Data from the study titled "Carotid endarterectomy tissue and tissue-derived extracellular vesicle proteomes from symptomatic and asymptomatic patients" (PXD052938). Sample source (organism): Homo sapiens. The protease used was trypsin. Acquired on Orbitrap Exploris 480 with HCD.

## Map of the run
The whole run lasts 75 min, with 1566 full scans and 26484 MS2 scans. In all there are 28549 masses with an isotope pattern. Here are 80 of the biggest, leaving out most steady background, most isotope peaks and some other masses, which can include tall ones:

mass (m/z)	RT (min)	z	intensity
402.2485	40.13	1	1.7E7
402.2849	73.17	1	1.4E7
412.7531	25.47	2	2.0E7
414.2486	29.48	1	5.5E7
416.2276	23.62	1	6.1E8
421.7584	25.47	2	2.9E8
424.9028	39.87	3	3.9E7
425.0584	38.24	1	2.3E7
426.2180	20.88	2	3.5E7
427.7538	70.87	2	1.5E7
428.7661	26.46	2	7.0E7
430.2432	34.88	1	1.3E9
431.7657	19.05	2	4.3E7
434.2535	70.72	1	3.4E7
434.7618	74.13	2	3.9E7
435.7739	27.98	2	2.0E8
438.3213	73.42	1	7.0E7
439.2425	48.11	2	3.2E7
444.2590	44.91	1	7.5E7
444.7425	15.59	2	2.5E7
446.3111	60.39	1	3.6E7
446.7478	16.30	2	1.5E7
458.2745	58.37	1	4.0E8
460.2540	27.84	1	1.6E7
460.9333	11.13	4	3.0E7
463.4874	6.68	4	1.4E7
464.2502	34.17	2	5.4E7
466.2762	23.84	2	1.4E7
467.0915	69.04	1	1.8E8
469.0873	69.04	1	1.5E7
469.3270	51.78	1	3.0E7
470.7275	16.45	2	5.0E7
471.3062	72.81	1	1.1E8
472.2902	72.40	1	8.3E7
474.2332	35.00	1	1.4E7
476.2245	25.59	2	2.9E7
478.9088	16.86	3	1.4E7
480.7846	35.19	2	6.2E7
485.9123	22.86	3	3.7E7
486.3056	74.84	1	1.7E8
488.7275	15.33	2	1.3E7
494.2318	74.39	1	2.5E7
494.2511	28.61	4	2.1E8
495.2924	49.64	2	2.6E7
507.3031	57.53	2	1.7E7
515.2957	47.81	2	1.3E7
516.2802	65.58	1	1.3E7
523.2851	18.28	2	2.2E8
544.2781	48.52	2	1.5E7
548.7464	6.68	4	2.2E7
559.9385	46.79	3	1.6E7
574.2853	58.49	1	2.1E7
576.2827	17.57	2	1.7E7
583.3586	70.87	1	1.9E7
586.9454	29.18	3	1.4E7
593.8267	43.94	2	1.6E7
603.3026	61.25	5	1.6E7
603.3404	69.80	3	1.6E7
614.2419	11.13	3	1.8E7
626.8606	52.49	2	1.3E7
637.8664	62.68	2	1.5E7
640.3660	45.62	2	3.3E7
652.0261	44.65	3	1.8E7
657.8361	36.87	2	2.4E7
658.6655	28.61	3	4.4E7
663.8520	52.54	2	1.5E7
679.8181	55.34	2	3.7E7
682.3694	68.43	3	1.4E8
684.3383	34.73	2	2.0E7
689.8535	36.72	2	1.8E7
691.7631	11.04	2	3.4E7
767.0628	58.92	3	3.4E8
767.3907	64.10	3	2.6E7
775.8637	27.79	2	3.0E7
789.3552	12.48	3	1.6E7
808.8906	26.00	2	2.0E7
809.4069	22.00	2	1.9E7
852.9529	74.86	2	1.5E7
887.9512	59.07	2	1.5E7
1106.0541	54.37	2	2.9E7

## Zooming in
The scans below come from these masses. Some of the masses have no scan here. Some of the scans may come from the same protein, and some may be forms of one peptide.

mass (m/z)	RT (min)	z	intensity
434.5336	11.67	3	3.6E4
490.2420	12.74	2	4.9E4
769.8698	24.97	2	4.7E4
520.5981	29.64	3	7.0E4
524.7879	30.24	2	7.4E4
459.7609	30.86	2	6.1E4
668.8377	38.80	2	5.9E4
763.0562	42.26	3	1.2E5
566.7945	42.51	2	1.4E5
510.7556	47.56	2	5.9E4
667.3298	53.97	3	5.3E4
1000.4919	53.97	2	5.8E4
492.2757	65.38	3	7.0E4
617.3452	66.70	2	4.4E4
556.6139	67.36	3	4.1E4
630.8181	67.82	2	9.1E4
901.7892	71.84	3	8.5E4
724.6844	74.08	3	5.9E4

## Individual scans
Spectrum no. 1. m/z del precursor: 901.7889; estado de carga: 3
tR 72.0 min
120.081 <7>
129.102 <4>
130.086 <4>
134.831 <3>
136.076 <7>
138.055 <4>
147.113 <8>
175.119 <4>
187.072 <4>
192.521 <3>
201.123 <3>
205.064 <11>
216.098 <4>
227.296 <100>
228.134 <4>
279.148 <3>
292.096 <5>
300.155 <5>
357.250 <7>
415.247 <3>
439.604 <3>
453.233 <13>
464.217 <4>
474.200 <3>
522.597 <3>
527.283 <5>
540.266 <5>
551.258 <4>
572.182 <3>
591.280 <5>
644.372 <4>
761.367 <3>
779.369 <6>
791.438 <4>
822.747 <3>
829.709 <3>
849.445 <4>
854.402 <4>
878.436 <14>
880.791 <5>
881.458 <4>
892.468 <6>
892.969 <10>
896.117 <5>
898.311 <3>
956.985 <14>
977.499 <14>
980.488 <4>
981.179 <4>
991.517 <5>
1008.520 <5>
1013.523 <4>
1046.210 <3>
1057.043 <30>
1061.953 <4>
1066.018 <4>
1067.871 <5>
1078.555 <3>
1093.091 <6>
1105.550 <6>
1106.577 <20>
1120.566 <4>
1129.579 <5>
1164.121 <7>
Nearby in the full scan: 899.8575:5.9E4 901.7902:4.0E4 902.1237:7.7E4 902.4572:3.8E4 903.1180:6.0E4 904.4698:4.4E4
Putative peptide: M[Oxidation]GSSLVSIESAAESSFLSYRVEPLK
Certainty: fairly high, 90%
Protein: Macrophage mannose receptor 1 (MRC1, P22897)
Annotation: 147.113 -> y1, 357.250 -> y3, 892.468 -> y16 2+, 956.985 -> y17 2+, 1013.523 -> y18 2+, 1057.043 -> y19 2+, 1106.577 -> y20 2+, 205.064 -> b2, 292.096 -> b3, 591.280 -> b6, 129.102 -> y1-H2O, 130.086 -> y1-NH3, 474.200 -> b5-H2O, 527.283 -> b6-CH4SO, 896.117 -> parent-NH3 3+, 120.081 -> imm(F), 136.076 -> imm(Y), 892.969 -> y16 2+ isotope

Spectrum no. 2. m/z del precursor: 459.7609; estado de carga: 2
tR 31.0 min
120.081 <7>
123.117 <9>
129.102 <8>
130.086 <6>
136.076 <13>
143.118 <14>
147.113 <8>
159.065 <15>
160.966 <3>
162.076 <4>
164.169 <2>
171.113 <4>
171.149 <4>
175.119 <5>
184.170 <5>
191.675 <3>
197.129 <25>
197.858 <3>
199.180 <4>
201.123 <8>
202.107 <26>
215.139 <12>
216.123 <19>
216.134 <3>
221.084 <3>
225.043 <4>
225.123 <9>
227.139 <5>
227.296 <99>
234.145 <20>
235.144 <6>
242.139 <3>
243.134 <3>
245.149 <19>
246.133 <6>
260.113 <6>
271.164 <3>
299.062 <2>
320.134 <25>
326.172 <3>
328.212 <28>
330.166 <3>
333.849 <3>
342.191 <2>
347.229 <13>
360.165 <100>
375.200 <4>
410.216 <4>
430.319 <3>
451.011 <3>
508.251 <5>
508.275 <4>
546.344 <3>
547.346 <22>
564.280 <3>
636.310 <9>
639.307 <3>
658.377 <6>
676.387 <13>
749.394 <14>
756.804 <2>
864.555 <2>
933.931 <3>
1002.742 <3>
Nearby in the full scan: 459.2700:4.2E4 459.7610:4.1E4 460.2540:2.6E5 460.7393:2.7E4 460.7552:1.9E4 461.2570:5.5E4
Putative peptide: ELESIISK
Certainty: high, 99%
Protein: ADP-ribosyl cyclase/cyclic ADP-ribose hydrolase 1 (CD38, P28907)
Annotation: 147.113 -> y1, 234.145 -> y2, 347.229 -> y3, 547.346 -> y5, 676.387 -> y6, 243.134 -> b2, 129.102 -> y1-H2O, 130.086 -> y1-NH3, 216.134 -> y2-H2O, 658.377 -> y6-H2O, 225.123 -> b2-H2O, 215.139 -> a2

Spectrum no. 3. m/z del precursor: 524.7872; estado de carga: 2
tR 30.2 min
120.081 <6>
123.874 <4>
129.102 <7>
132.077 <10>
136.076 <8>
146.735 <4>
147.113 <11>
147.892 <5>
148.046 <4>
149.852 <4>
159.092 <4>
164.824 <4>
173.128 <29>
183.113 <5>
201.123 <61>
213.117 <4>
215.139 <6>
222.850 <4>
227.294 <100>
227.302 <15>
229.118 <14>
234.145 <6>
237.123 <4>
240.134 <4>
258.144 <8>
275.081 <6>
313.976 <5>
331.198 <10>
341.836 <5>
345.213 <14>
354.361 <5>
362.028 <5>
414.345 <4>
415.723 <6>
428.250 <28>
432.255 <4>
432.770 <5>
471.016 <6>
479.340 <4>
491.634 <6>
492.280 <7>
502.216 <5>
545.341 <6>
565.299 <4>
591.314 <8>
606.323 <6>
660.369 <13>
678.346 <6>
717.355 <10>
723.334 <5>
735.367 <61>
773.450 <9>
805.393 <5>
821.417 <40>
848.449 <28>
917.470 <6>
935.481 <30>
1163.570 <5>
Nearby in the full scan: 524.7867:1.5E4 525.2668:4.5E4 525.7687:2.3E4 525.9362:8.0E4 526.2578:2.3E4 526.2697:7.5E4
Putative peptide: ISIGSYPPSK
Certainty: high, 99%
Protein: Prolyl endopeptidase FAP (FAP, Q12884)
Annotation: 147.113 -> y1, 234.145 -> y2, 331.198 -> y3, 428.250 -> y4, 591.314 -> y5, 678.346 -> y6, 735.367 -> y7, 848.449 -> y8, 935.481 -> y9, 201.123 -> b2, 129.102 -> y1-H2O, 717.355 -> y7-H2O, 415.723 -> y8-H2O 2+, 917.470 -> y9-H2O, 183.113 -> b2-H2O, 173.128 -> a2, 240.134 -> int. SIG-H2O, 258.144 -> int. SIG, 136.076 -> imm(Y)
Likely co-fragmented peptide: DLSQNFPTK/2 at m/z 525.27, with 229.118 -> b2, 345.213 -> y3, 492.280 -> y4, 606.323 -> y5, 821.417 -> y7

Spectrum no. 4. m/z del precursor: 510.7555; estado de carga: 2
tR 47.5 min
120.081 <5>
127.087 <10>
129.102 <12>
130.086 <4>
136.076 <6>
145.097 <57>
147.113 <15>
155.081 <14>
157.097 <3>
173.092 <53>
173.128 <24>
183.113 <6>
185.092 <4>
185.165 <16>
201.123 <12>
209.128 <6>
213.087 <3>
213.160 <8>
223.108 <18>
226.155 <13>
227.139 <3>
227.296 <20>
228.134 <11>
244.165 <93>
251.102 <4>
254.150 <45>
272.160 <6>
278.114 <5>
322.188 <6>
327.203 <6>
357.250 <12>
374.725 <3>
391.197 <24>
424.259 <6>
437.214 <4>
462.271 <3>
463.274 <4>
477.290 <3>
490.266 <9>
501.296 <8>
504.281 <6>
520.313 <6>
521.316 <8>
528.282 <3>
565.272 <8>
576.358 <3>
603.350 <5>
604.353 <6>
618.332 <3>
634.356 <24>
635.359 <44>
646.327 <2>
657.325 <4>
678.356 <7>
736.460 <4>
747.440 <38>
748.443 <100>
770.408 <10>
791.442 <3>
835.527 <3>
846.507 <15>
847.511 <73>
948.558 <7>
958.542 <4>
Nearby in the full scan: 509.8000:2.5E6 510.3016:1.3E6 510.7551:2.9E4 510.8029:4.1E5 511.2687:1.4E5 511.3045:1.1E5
Putative peptide: SYLEAFYK
Certainty: fairly high, 90%
Protein: V-type proton ATPase subunit d 2 (ATP6V0D2, Q8N8Y2)
Annotation: 147.113 -> y1, 528.282 -> y4, 657.325 -> y5, 770.408 -> y6, 251.102 -> b2, 129.102 -> y1-H2O, 130.086 -> y1-NH3, 223.108 -> a2, 120.081 -> imm(F), 136.076 -> imm(Y)
Likely co-fragmented peptide: ATVLNYLPK/2 at m/z 509.80, with 173.092 -> b2, 244.165 -> y2, 272.160 -> b3, 357.250 -> y3, 520.313 -> y4, 634.356 -> y5, 747.440 -> y6, 846.507 -> y7

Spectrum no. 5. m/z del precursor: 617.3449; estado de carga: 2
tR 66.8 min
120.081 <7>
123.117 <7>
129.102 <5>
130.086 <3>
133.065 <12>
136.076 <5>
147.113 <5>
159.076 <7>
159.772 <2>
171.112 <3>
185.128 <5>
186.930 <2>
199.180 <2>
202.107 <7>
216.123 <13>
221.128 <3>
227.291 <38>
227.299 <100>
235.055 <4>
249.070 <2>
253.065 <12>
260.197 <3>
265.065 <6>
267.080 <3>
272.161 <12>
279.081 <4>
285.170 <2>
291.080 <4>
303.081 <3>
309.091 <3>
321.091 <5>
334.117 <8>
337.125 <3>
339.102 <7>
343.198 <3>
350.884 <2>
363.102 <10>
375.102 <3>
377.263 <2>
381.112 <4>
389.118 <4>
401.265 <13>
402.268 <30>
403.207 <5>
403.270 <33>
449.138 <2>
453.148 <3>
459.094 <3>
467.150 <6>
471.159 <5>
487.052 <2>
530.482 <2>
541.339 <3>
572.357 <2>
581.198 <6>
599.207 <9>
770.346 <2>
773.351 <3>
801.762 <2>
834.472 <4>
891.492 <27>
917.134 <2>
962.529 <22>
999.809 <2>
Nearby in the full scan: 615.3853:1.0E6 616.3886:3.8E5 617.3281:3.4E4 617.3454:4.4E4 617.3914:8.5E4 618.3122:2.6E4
Putative peptide: TGIAGGLW[Trp->Kynurenin]DVLK
Certainty: fairly high, 85%
Alternative assignments: other (very low, 15%)
Protein: Macrophage mannose receptor 1 (MRC1, P22897)
Annotation: 147.113 -> y1, 260.197 -> y2, 834.472 -> y7, 891.492 -> y8, 962.529 -> y9, 159.076 -> b2, 272.161 -> b3, 343.198 -> b4, 129.102 -> y1-H2O, 130.086 -> y1-NH3

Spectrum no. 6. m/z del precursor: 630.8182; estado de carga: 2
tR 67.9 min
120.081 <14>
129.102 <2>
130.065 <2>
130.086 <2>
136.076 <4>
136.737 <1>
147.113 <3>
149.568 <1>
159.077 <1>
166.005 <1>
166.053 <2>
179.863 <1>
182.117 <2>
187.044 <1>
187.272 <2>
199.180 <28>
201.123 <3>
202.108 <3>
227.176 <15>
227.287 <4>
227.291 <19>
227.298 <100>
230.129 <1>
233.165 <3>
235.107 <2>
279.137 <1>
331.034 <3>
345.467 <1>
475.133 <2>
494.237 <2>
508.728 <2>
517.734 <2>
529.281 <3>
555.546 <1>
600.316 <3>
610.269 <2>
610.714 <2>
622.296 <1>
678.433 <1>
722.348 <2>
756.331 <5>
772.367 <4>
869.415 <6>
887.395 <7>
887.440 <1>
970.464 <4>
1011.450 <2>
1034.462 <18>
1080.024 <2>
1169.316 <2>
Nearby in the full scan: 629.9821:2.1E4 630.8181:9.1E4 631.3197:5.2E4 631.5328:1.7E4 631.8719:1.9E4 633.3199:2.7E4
Putative peptide: LLFDGDAHLLM[Oxidation]
Certainty: high, 99%
Protein: IgGFc-binding protein (FCGBP, Q9Y6R7)
Annotation: 166.053 -> y1, 279.137 -> y2, 529.281 -> y4, 600.316 -> y5, 772.367 -> y7, 887.395 -> y8, 1034.462 -> y9, 517.734 -> y9 2+, 227.176 -> b2, 869.415 -> b8, 970.464 -> y9-CH4SO, 508.728 -> y9-H2O 2+, 199.180 -> a2, 120.081 -> imm(F)

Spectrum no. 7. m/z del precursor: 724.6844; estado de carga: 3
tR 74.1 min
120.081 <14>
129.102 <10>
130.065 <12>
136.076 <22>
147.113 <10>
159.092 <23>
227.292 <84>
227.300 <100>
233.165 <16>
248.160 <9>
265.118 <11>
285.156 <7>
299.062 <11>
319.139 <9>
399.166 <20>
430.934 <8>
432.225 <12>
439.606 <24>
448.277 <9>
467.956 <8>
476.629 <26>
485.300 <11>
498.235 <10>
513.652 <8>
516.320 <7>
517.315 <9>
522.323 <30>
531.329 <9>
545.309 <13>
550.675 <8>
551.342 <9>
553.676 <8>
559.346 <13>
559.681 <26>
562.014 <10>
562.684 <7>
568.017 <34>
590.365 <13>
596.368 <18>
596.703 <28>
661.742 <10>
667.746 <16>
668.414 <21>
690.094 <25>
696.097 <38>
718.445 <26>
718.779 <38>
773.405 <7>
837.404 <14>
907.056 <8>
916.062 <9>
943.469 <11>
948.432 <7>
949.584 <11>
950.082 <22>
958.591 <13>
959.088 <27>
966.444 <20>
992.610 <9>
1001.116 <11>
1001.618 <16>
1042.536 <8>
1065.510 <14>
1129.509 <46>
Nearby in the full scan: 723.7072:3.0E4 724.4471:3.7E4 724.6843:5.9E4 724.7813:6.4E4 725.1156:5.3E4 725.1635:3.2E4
Putative peptide: IFNGIPDWVYEEEM[Oxidation]LATK with an M+1 precursor
Certainty: fairly high, 90%
Protein: Prolyl endopeptidase FAP (FAP, Q12884)
Annotation: 147.113 -> y1, 248.160 -> y2, 837.404 -> y7, 966.444 -> y8, 1129.509 -> y9, 432.225 -> b4, 545.309 -> b5, 943.469 -> b8, 1042.536 -> b9, 129.102 -> y1-H2O, 773.405 -> y7-CH4SO, 948.432 -> y8-H2O, 1065.510 -> y9-CH4SO, 233.165 -> a2, 517.315 -> a5, 120.081 -> imm(F), 136.076 -> imm(Y), 159.092 -> imm(W)

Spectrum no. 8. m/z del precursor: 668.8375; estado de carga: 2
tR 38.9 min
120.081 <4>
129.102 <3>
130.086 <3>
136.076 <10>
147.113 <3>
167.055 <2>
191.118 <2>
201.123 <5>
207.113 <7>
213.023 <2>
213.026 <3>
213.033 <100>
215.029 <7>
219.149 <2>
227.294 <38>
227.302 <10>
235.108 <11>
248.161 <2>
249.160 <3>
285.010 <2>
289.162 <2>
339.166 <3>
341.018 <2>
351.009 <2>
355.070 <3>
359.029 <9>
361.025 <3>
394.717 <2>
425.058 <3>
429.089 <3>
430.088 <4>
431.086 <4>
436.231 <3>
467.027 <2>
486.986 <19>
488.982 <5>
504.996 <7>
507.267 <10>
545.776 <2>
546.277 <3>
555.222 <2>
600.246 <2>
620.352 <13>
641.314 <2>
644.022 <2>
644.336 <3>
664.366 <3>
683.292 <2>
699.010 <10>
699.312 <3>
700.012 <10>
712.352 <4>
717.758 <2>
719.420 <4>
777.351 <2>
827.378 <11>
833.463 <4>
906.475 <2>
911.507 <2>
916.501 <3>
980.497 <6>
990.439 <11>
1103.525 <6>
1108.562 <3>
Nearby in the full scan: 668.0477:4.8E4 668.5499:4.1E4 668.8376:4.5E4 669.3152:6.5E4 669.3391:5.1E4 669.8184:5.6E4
Putative peptide: EVQM[Oxidation]NVLAFNR
Certainty: high, 99%
Protein: V-type proton ATPase subunit d 2 (ATP6V0D2, Q8N8Y2)
Annotation: 289.162 -> y2, 436.231 -> y3, 507.267 -> y4, 620.352 -> y5, 719.420 -> y6, 833.463 -> y7, 980.497 -> y8, 1108.562 -> y9, 916.501 -> y8-CH4SO, 339.166 -> b3-H2O, 600.246 -> b5-H2O, 699.312 -> b6-H2O, 201.123 -> a2, 120.081 -> imm(F)
Likely co-fragmented peptide: YALYDATYETK/2 at m/z 669.32, with 147.113 -> y1, 235.108 -> b2, 248.161 -> y2, 641.314 -> y5, 712.352 -> y6, 827.378 -> y7, 990.439 -> y8, 1103.525 -> y9

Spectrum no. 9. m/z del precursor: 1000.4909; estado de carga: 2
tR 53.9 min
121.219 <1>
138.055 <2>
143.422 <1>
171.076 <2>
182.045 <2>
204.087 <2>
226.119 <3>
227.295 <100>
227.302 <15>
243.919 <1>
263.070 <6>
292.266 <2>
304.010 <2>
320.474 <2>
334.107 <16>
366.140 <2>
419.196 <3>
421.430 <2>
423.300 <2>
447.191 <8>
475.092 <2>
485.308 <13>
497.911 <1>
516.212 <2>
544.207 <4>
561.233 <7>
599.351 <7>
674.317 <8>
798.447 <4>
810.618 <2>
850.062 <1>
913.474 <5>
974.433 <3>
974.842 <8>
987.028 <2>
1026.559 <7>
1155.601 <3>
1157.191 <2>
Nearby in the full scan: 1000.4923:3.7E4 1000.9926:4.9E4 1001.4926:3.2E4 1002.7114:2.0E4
Putative peptide: DM[Oxidation]ALNIGNEIDAQNPQIK
Certainty: high, 99%
Protein: Synaptosomal-associated protein 23 (SNAP23, O00161)
Annotation: 485.308 -> y4, 599.351 -> y5, 798.447 -> y7, 913.474 -> y8, 1026.559 -> y9, 1155.601 -> y10, 263.070 -> b2, 334.107 -> b3, 447.191 -> b4, 561.233 -> b5, 674.317 -> b6, 974.433 -> b9, 544.207 -> b5-NH3, 419.196 -> a4

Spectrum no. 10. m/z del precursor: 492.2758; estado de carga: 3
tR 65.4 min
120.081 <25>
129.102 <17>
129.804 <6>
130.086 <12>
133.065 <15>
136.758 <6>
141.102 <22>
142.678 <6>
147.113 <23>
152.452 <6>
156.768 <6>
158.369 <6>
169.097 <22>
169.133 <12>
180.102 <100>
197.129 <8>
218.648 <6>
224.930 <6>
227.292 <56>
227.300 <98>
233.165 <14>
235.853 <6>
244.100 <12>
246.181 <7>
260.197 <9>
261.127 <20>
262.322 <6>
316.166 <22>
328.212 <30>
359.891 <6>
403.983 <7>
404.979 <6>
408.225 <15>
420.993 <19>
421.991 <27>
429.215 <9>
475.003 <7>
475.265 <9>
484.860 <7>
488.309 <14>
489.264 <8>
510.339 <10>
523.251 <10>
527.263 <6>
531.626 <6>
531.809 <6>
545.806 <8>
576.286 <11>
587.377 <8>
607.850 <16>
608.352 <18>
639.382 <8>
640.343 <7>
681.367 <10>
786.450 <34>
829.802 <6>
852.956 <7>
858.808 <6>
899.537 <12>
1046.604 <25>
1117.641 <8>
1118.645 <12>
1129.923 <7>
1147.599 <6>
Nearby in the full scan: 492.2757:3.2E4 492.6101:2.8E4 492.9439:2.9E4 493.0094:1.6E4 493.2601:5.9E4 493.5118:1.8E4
Putative peptide: IM[Oxidation]PAFIFEHIIK
Certainty: high, 99%
Protein: Syntenin-1 (SDCBP, O00560)
Annotation: 147.113 -> y1, 260.197 -> y2, 510.339 -> y4, 639.382 -> y5, 786.450 -> y6, 899.537 -> y7, 1046.604 -> y8, 1117.641 -> y9, 607.850 -> y10 2+, 681.367 -> y11 2+, 261.127 -> b2, 429.215 -> b4, 576.286 -> b5, 129.102 -> y1-H2O, 130.086 -> y1-NH3, 197.129 -> b2-CH4SO, 316.166 -> int. PAF, 527.263 -> int. IFEH, 120.081 -> imm(F), 608.352 -> y10 2+ isotope

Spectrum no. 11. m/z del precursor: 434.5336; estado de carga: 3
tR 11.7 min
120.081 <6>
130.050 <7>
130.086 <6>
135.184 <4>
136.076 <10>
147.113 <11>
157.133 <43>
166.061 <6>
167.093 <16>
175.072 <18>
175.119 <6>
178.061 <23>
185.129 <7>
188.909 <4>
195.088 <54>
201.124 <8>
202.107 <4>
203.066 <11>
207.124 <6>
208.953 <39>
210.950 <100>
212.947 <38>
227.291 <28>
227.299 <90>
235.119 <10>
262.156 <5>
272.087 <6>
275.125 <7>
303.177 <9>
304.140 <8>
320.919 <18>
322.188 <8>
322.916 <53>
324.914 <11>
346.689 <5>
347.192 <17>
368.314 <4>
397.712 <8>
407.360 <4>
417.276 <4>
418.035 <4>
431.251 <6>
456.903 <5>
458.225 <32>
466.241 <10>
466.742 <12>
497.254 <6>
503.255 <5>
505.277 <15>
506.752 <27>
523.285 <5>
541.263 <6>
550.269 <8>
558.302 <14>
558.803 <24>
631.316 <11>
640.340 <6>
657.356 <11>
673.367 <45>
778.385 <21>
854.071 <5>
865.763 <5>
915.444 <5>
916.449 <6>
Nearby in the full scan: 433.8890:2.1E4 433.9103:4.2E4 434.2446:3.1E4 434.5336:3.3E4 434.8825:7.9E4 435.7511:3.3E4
Putative peptide: DSSPHFQAEQR
Certainty: high, 99%
Protein: SUN domain-containing protein 2 (SUN2, Q9UH99)
Annotation: 175.119 -> y1, 303.177 -> y2, 503.255 -> y4, 631.316 -> y5, 778.385 -> y6, 915.444 -> y7, 458.225 -> y7 2+, 506.752 -> y8 2+, 550.269 -> y9 2+, 203.066 -> b2, 541.263 -> y9-H2O 2+, 272.087 -> b3-H2O, 175.072 -> a2, 120.081 -> imm(F), 916.449 -> y7 isotope

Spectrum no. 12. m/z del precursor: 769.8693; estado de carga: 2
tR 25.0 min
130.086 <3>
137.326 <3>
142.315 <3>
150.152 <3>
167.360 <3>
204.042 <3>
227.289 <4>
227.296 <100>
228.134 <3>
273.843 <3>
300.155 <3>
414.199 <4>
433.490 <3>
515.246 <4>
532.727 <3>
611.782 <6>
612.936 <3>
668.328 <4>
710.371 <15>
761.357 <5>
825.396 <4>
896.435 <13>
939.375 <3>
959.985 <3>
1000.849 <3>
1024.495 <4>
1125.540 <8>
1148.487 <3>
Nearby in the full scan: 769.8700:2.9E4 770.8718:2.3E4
Putative peptide: ADINTQADPYTTTK
Certainty: fairly high, 90%
Protein: SLAM family member 5 (CD84, Q9UIB8)
Annotation: 710.371 -> y6, 825.396 -> y7, 896.435 -> y8, 1024.495 -> y9, 1125.540 -> y10, 300.155 -> b3, 414.199 -> b4, 515.246 -> b5, 130.086 -> y1-NH3, 611.782 -> y11-NH3 2+, 668.328 -> y12-NH3 2+, 761.357 -> parent-NH3 2+

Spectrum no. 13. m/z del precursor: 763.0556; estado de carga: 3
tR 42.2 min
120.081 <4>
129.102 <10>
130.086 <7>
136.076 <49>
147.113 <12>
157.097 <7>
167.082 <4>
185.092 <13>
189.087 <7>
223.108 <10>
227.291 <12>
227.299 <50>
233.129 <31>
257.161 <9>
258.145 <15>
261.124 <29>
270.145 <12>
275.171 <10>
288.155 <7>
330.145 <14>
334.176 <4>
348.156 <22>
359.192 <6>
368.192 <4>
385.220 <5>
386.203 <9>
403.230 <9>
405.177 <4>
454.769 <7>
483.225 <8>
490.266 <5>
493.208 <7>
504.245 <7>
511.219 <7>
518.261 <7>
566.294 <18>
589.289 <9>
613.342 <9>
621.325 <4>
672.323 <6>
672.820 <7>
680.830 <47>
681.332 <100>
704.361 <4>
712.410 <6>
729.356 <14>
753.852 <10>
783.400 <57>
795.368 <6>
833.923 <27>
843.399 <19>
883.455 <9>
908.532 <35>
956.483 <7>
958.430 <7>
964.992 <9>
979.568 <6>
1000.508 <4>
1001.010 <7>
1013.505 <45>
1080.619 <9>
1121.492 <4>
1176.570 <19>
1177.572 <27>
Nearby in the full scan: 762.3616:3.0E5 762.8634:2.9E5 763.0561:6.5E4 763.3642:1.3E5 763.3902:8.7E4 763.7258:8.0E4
Putative peptide: TSVAYVTPGDSETAPVVTVTHR
Certainty: high, 99%
Protein: SLAM family member 5 (CD84, Q9UIB8)
Annotation: 613.342 -> y5, 712.410 -> y6, 908.532 -> y8, 454.769 -> y8 2+, 979.568 -> y9, 1080.619 -> y10, 783.400 -> y15 2+, 833.923 -> y16 2+, 883.455 -> y17 2+, 964.992 -> y18 2+, 1000.508 -> y19 2+, 189.087 -> b2, 288.155 -> b3, 359.192 -> b4, 621.325 -> b6, 956.483 -> y18-NH3 2+, 270.145 -> b3-H2O, 504.245 -> b5-H2O, 704.361 -> b7-H2O, 258.145 -> int. SVA, 334.176 -> int. VAY, 136.076 -> imm(Y), 1001.010 -> y19 2+ isotope

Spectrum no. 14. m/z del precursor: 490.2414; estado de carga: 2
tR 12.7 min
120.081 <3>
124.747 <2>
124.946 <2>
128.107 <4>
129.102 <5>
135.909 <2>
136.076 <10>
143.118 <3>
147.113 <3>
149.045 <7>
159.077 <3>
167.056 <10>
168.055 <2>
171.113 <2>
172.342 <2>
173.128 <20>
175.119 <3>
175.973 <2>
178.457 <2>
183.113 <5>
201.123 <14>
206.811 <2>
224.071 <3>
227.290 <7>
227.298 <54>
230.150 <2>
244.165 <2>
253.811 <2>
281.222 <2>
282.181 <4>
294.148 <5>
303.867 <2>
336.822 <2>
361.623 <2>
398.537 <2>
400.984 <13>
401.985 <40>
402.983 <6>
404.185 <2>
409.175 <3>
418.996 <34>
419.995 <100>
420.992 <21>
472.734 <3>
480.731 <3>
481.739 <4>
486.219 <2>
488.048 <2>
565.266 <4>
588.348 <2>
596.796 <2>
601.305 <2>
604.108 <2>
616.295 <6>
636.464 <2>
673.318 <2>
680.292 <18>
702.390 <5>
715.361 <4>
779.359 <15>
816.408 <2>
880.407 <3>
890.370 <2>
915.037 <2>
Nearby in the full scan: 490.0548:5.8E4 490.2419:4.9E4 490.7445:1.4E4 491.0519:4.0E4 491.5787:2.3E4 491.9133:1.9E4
Putative peptide: VTVN[Deamidated]GVDM[Oxidation]K
Certainty: high, 99%
Protein: IgGFc-binding protein (FCGBP, Q9Y6R7)
Annotation: 147.113 -> y1, 294.148 -> y2, 409.175 -> y3, 565.266 -> y5, 680.292 -> y6, 779.359 -> y7, 880.407 -> y8, 201.123 -> b2, 129.102 -> y1-H2O, 230.150 -> y2-CH4SO, 616.295 -> y6-CH4SO, 715.361 -> y7-CH4SO, 816.408 -> y8-CH4SO, 183.113 -> b2-H2O, 282.181 -> b3-H2O, 173.128 -> a2

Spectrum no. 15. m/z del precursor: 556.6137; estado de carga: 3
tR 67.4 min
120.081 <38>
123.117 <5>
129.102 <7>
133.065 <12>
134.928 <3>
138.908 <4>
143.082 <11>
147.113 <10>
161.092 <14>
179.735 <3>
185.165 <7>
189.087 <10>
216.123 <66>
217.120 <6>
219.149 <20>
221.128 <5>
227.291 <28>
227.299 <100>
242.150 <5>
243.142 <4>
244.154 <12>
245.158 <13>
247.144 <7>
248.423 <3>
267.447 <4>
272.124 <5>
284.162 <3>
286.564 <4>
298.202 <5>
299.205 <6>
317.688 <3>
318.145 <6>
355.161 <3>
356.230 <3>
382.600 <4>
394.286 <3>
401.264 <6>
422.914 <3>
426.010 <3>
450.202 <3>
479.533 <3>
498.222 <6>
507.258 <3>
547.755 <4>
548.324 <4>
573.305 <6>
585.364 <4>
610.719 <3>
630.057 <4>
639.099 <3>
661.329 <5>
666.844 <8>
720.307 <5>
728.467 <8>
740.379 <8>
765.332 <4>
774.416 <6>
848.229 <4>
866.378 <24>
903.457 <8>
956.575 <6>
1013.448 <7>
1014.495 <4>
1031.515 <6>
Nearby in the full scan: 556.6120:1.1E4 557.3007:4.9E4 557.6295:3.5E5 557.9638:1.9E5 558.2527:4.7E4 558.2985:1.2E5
Putative peptide: STFSTLQELVDHYK
Certainty: high, 99%
Protein: Tyrosine-protein kinase HCK (HCK, P08631)
Annotation: 147.113 -> y1, 661.329 -> y5, 774.416 -> y6, 903.457 -> y7, 1031.515 -> y8, 666.844 -> y11 2+, 740.379 -> y12 2+, 189.087 -> b2, 129.102 -> y1-H2O, 1014.495 -> y8-NH3, 507.258 -> y8-H2O 2+, 318.145 -> b3-H2O, 161.092 -> a2, 120.081 -> imm(F)

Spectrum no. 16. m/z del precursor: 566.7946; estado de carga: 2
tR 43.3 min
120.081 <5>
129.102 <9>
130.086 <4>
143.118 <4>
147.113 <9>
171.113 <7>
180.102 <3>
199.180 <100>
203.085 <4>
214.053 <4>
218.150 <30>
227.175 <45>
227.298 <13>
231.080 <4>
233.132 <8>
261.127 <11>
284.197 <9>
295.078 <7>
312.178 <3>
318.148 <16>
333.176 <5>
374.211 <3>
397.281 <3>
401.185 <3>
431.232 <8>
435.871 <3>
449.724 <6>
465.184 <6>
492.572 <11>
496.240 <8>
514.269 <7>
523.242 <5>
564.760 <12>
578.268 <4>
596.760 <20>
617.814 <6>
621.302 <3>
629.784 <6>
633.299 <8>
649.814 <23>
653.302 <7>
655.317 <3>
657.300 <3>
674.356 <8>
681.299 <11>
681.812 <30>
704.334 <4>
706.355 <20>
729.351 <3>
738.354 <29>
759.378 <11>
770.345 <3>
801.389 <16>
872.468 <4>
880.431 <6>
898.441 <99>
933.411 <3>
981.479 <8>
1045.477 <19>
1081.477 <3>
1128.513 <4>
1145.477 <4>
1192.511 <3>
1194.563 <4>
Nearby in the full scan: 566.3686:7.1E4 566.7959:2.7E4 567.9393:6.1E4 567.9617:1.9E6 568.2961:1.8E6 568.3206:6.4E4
Putative peptide: M[Oxidation]ILPPQFDR
Certainty: low, 45%
Alternative assignments: other (low, 55%)
Protein: Prolyl endopeptidase FAP (FAP, Q12884), if the peptide is right
Annotation: 759.378 -> y6, 872.468 -> y7, 261.127 -> b2, 374.211 -> b3, 233.132 -> a2, 120.081 -> imm(F)

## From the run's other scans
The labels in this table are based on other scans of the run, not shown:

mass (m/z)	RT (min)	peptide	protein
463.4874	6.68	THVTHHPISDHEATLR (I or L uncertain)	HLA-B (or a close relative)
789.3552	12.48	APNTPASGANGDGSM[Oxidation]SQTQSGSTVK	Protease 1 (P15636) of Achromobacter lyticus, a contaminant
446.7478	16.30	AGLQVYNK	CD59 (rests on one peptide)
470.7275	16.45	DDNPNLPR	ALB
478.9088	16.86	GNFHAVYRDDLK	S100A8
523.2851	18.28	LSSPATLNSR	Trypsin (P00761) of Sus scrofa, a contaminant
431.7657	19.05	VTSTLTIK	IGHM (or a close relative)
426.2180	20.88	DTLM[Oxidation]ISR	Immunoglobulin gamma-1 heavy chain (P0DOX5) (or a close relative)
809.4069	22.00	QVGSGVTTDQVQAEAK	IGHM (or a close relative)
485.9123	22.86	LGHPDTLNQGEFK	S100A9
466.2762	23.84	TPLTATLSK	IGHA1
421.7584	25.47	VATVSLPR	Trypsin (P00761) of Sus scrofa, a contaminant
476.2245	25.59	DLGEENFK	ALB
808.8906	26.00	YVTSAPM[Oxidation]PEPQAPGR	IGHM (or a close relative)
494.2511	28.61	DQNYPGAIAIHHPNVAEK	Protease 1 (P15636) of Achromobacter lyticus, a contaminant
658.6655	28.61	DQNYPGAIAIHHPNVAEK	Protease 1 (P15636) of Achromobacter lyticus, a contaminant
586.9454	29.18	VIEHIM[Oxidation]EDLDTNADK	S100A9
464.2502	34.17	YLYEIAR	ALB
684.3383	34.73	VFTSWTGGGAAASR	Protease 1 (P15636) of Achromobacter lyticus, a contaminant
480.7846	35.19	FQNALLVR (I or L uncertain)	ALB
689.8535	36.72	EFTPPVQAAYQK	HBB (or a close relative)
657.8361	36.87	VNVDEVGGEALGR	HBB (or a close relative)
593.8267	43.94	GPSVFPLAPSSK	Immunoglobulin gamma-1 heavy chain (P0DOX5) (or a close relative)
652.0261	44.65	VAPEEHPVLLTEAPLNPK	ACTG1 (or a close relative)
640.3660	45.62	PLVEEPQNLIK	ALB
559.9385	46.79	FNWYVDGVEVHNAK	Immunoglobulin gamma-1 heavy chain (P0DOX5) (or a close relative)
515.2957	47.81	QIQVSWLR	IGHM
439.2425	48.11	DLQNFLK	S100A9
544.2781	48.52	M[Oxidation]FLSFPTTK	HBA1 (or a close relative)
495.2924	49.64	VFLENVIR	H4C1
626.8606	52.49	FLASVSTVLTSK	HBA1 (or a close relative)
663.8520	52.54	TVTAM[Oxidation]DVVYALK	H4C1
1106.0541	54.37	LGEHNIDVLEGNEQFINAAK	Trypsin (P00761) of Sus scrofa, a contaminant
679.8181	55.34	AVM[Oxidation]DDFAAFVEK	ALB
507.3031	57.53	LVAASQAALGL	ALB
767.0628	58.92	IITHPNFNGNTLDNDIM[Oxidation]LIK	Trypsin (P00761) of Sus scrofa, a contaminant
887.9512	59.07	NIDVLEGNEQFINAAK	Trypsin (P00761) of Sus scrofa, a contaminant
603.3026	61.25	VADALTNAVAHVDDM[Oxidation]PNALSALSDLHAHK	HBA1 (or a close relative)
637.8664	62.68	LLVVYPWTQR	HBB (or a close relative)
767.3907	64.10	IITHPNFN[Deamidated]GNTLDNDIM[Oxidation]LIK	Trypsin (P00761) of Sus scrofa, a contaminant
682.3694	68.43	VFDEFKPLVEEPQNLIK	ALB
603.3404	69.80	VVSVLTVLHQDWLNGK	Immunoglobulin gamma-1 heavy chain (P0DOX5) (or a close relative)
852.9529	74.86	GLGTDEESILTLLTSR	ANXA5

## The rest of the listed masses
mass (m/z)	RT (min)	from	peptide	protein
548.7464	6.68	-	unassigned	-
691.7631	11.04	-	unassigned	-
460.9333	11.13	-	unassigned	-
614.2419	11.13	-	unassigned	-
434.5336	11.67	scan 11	DSSPHFQAEQR	SUN2
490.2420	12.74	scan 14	VTVN[Deamidated]GVDM[Oxidation]K	FCGBP
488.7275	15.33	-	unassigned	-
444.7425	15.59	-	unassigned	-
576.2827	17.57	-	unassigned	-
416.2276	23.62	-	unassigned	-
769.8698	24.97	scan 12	ADINTQADPYTTTK	CD84
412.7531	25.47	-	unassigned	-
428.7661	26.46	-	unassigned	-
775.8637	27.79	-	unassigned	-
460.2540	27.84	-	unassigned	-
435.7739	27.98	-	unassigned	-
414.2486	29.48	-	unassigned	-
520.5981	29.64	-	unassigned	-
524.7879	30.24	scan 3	ISIGSYPPSK	FAP
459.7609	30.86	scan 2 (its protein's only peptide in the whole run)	ELESIISK	CD38 (rests on one peptide)
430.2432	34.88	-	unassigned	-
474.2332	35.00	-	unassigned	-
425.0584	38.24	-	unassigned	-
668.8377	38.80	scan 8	EVQM[Oxidation]NVLAFNR	ATP6V0D2
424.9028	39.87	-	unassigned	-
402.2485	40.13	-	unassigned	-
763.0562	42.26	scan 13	TSVAYVTPGDSETAPVVTVTHR	CD84
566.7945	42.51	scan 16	M[Oxidation]ILPPQFDR (only a guess)	FAP, if the peptide is right
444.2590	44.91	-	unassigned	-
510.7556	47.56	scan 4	SYLEAFYK	ATP6V0D2
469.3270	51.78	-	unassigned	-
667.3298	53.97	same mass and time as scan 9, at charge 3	DM[Oxidation]ALNIGNEIDAQNPQIK	SNAP23
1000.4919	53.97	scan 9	DM[Oxidation]ALNIGNEIDAQNPQIK	SNAP23
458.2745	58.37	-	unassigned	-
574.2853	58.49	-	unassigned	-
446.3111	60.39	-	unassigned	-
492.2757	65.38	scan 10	IM[Oxidation]PAFIFEHIIK	SDCBP
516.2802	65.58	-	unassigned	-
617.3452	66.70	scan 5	TGIAGGLW[Trp->Kynurenin]DVLK	MRC1
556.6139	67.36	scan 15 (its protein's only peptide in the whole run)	STFSTLQELVDHYK	HCK (rests on one peptide)
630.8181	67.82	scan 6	LLFDGDAHLLM[Oxidation]	FCGBP
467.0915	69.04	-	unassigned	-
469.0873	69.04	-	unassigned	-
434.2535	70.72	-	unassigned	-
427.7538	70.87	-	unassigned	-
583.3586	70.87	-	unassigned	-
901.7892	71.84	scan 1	M[Oxidation]GSSLVSIESAAESSFLSYRVEPLK	MRC1
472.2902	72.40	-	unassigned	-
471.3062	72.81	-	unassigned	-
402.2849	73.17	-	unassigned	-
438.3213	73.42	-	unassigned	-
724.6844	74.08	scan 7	IFNGIPDWVYEEEM[Oxidation]LATK with an M+1 precursor	FAP
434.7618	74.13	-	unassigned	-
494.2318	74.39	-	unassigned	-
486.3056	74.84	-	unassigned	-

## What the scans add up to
- Scans 1 and 5: 2 peptides of Macrophage mannose receptor 1 (MRC1, P22897). These scans cover residues 605-616 and 1266-1290 of its 1456 residues.
- Scans 3 and 7: 2 peptides of Prolyl endopeptidase FAP (FAP, Q12884). These scans cover residues 192-209 and 427-436 of its 760 residues. Scan 16 may belong here too.
- Scans 4 and 8: 2 peptides of V-type proton ATPase subunit d 2 (ATP6V0D2, Q8N8Y2). These scans cover residues 188-195 and 297-307 of its 350 residues.
- Scans 6 and 14: 2 peptides of IgGFc-binding protein (FCGBP, Q9Y6R7). These scans cover residues 1329-1337 and 4962-4972 of its 5405 residues.
- Scans 12 and 13: 2 peptides of SLAM family member 5 (CD84, Q9UIB8). These scans cover residues 58-79 and 109-122 of its 345 residues.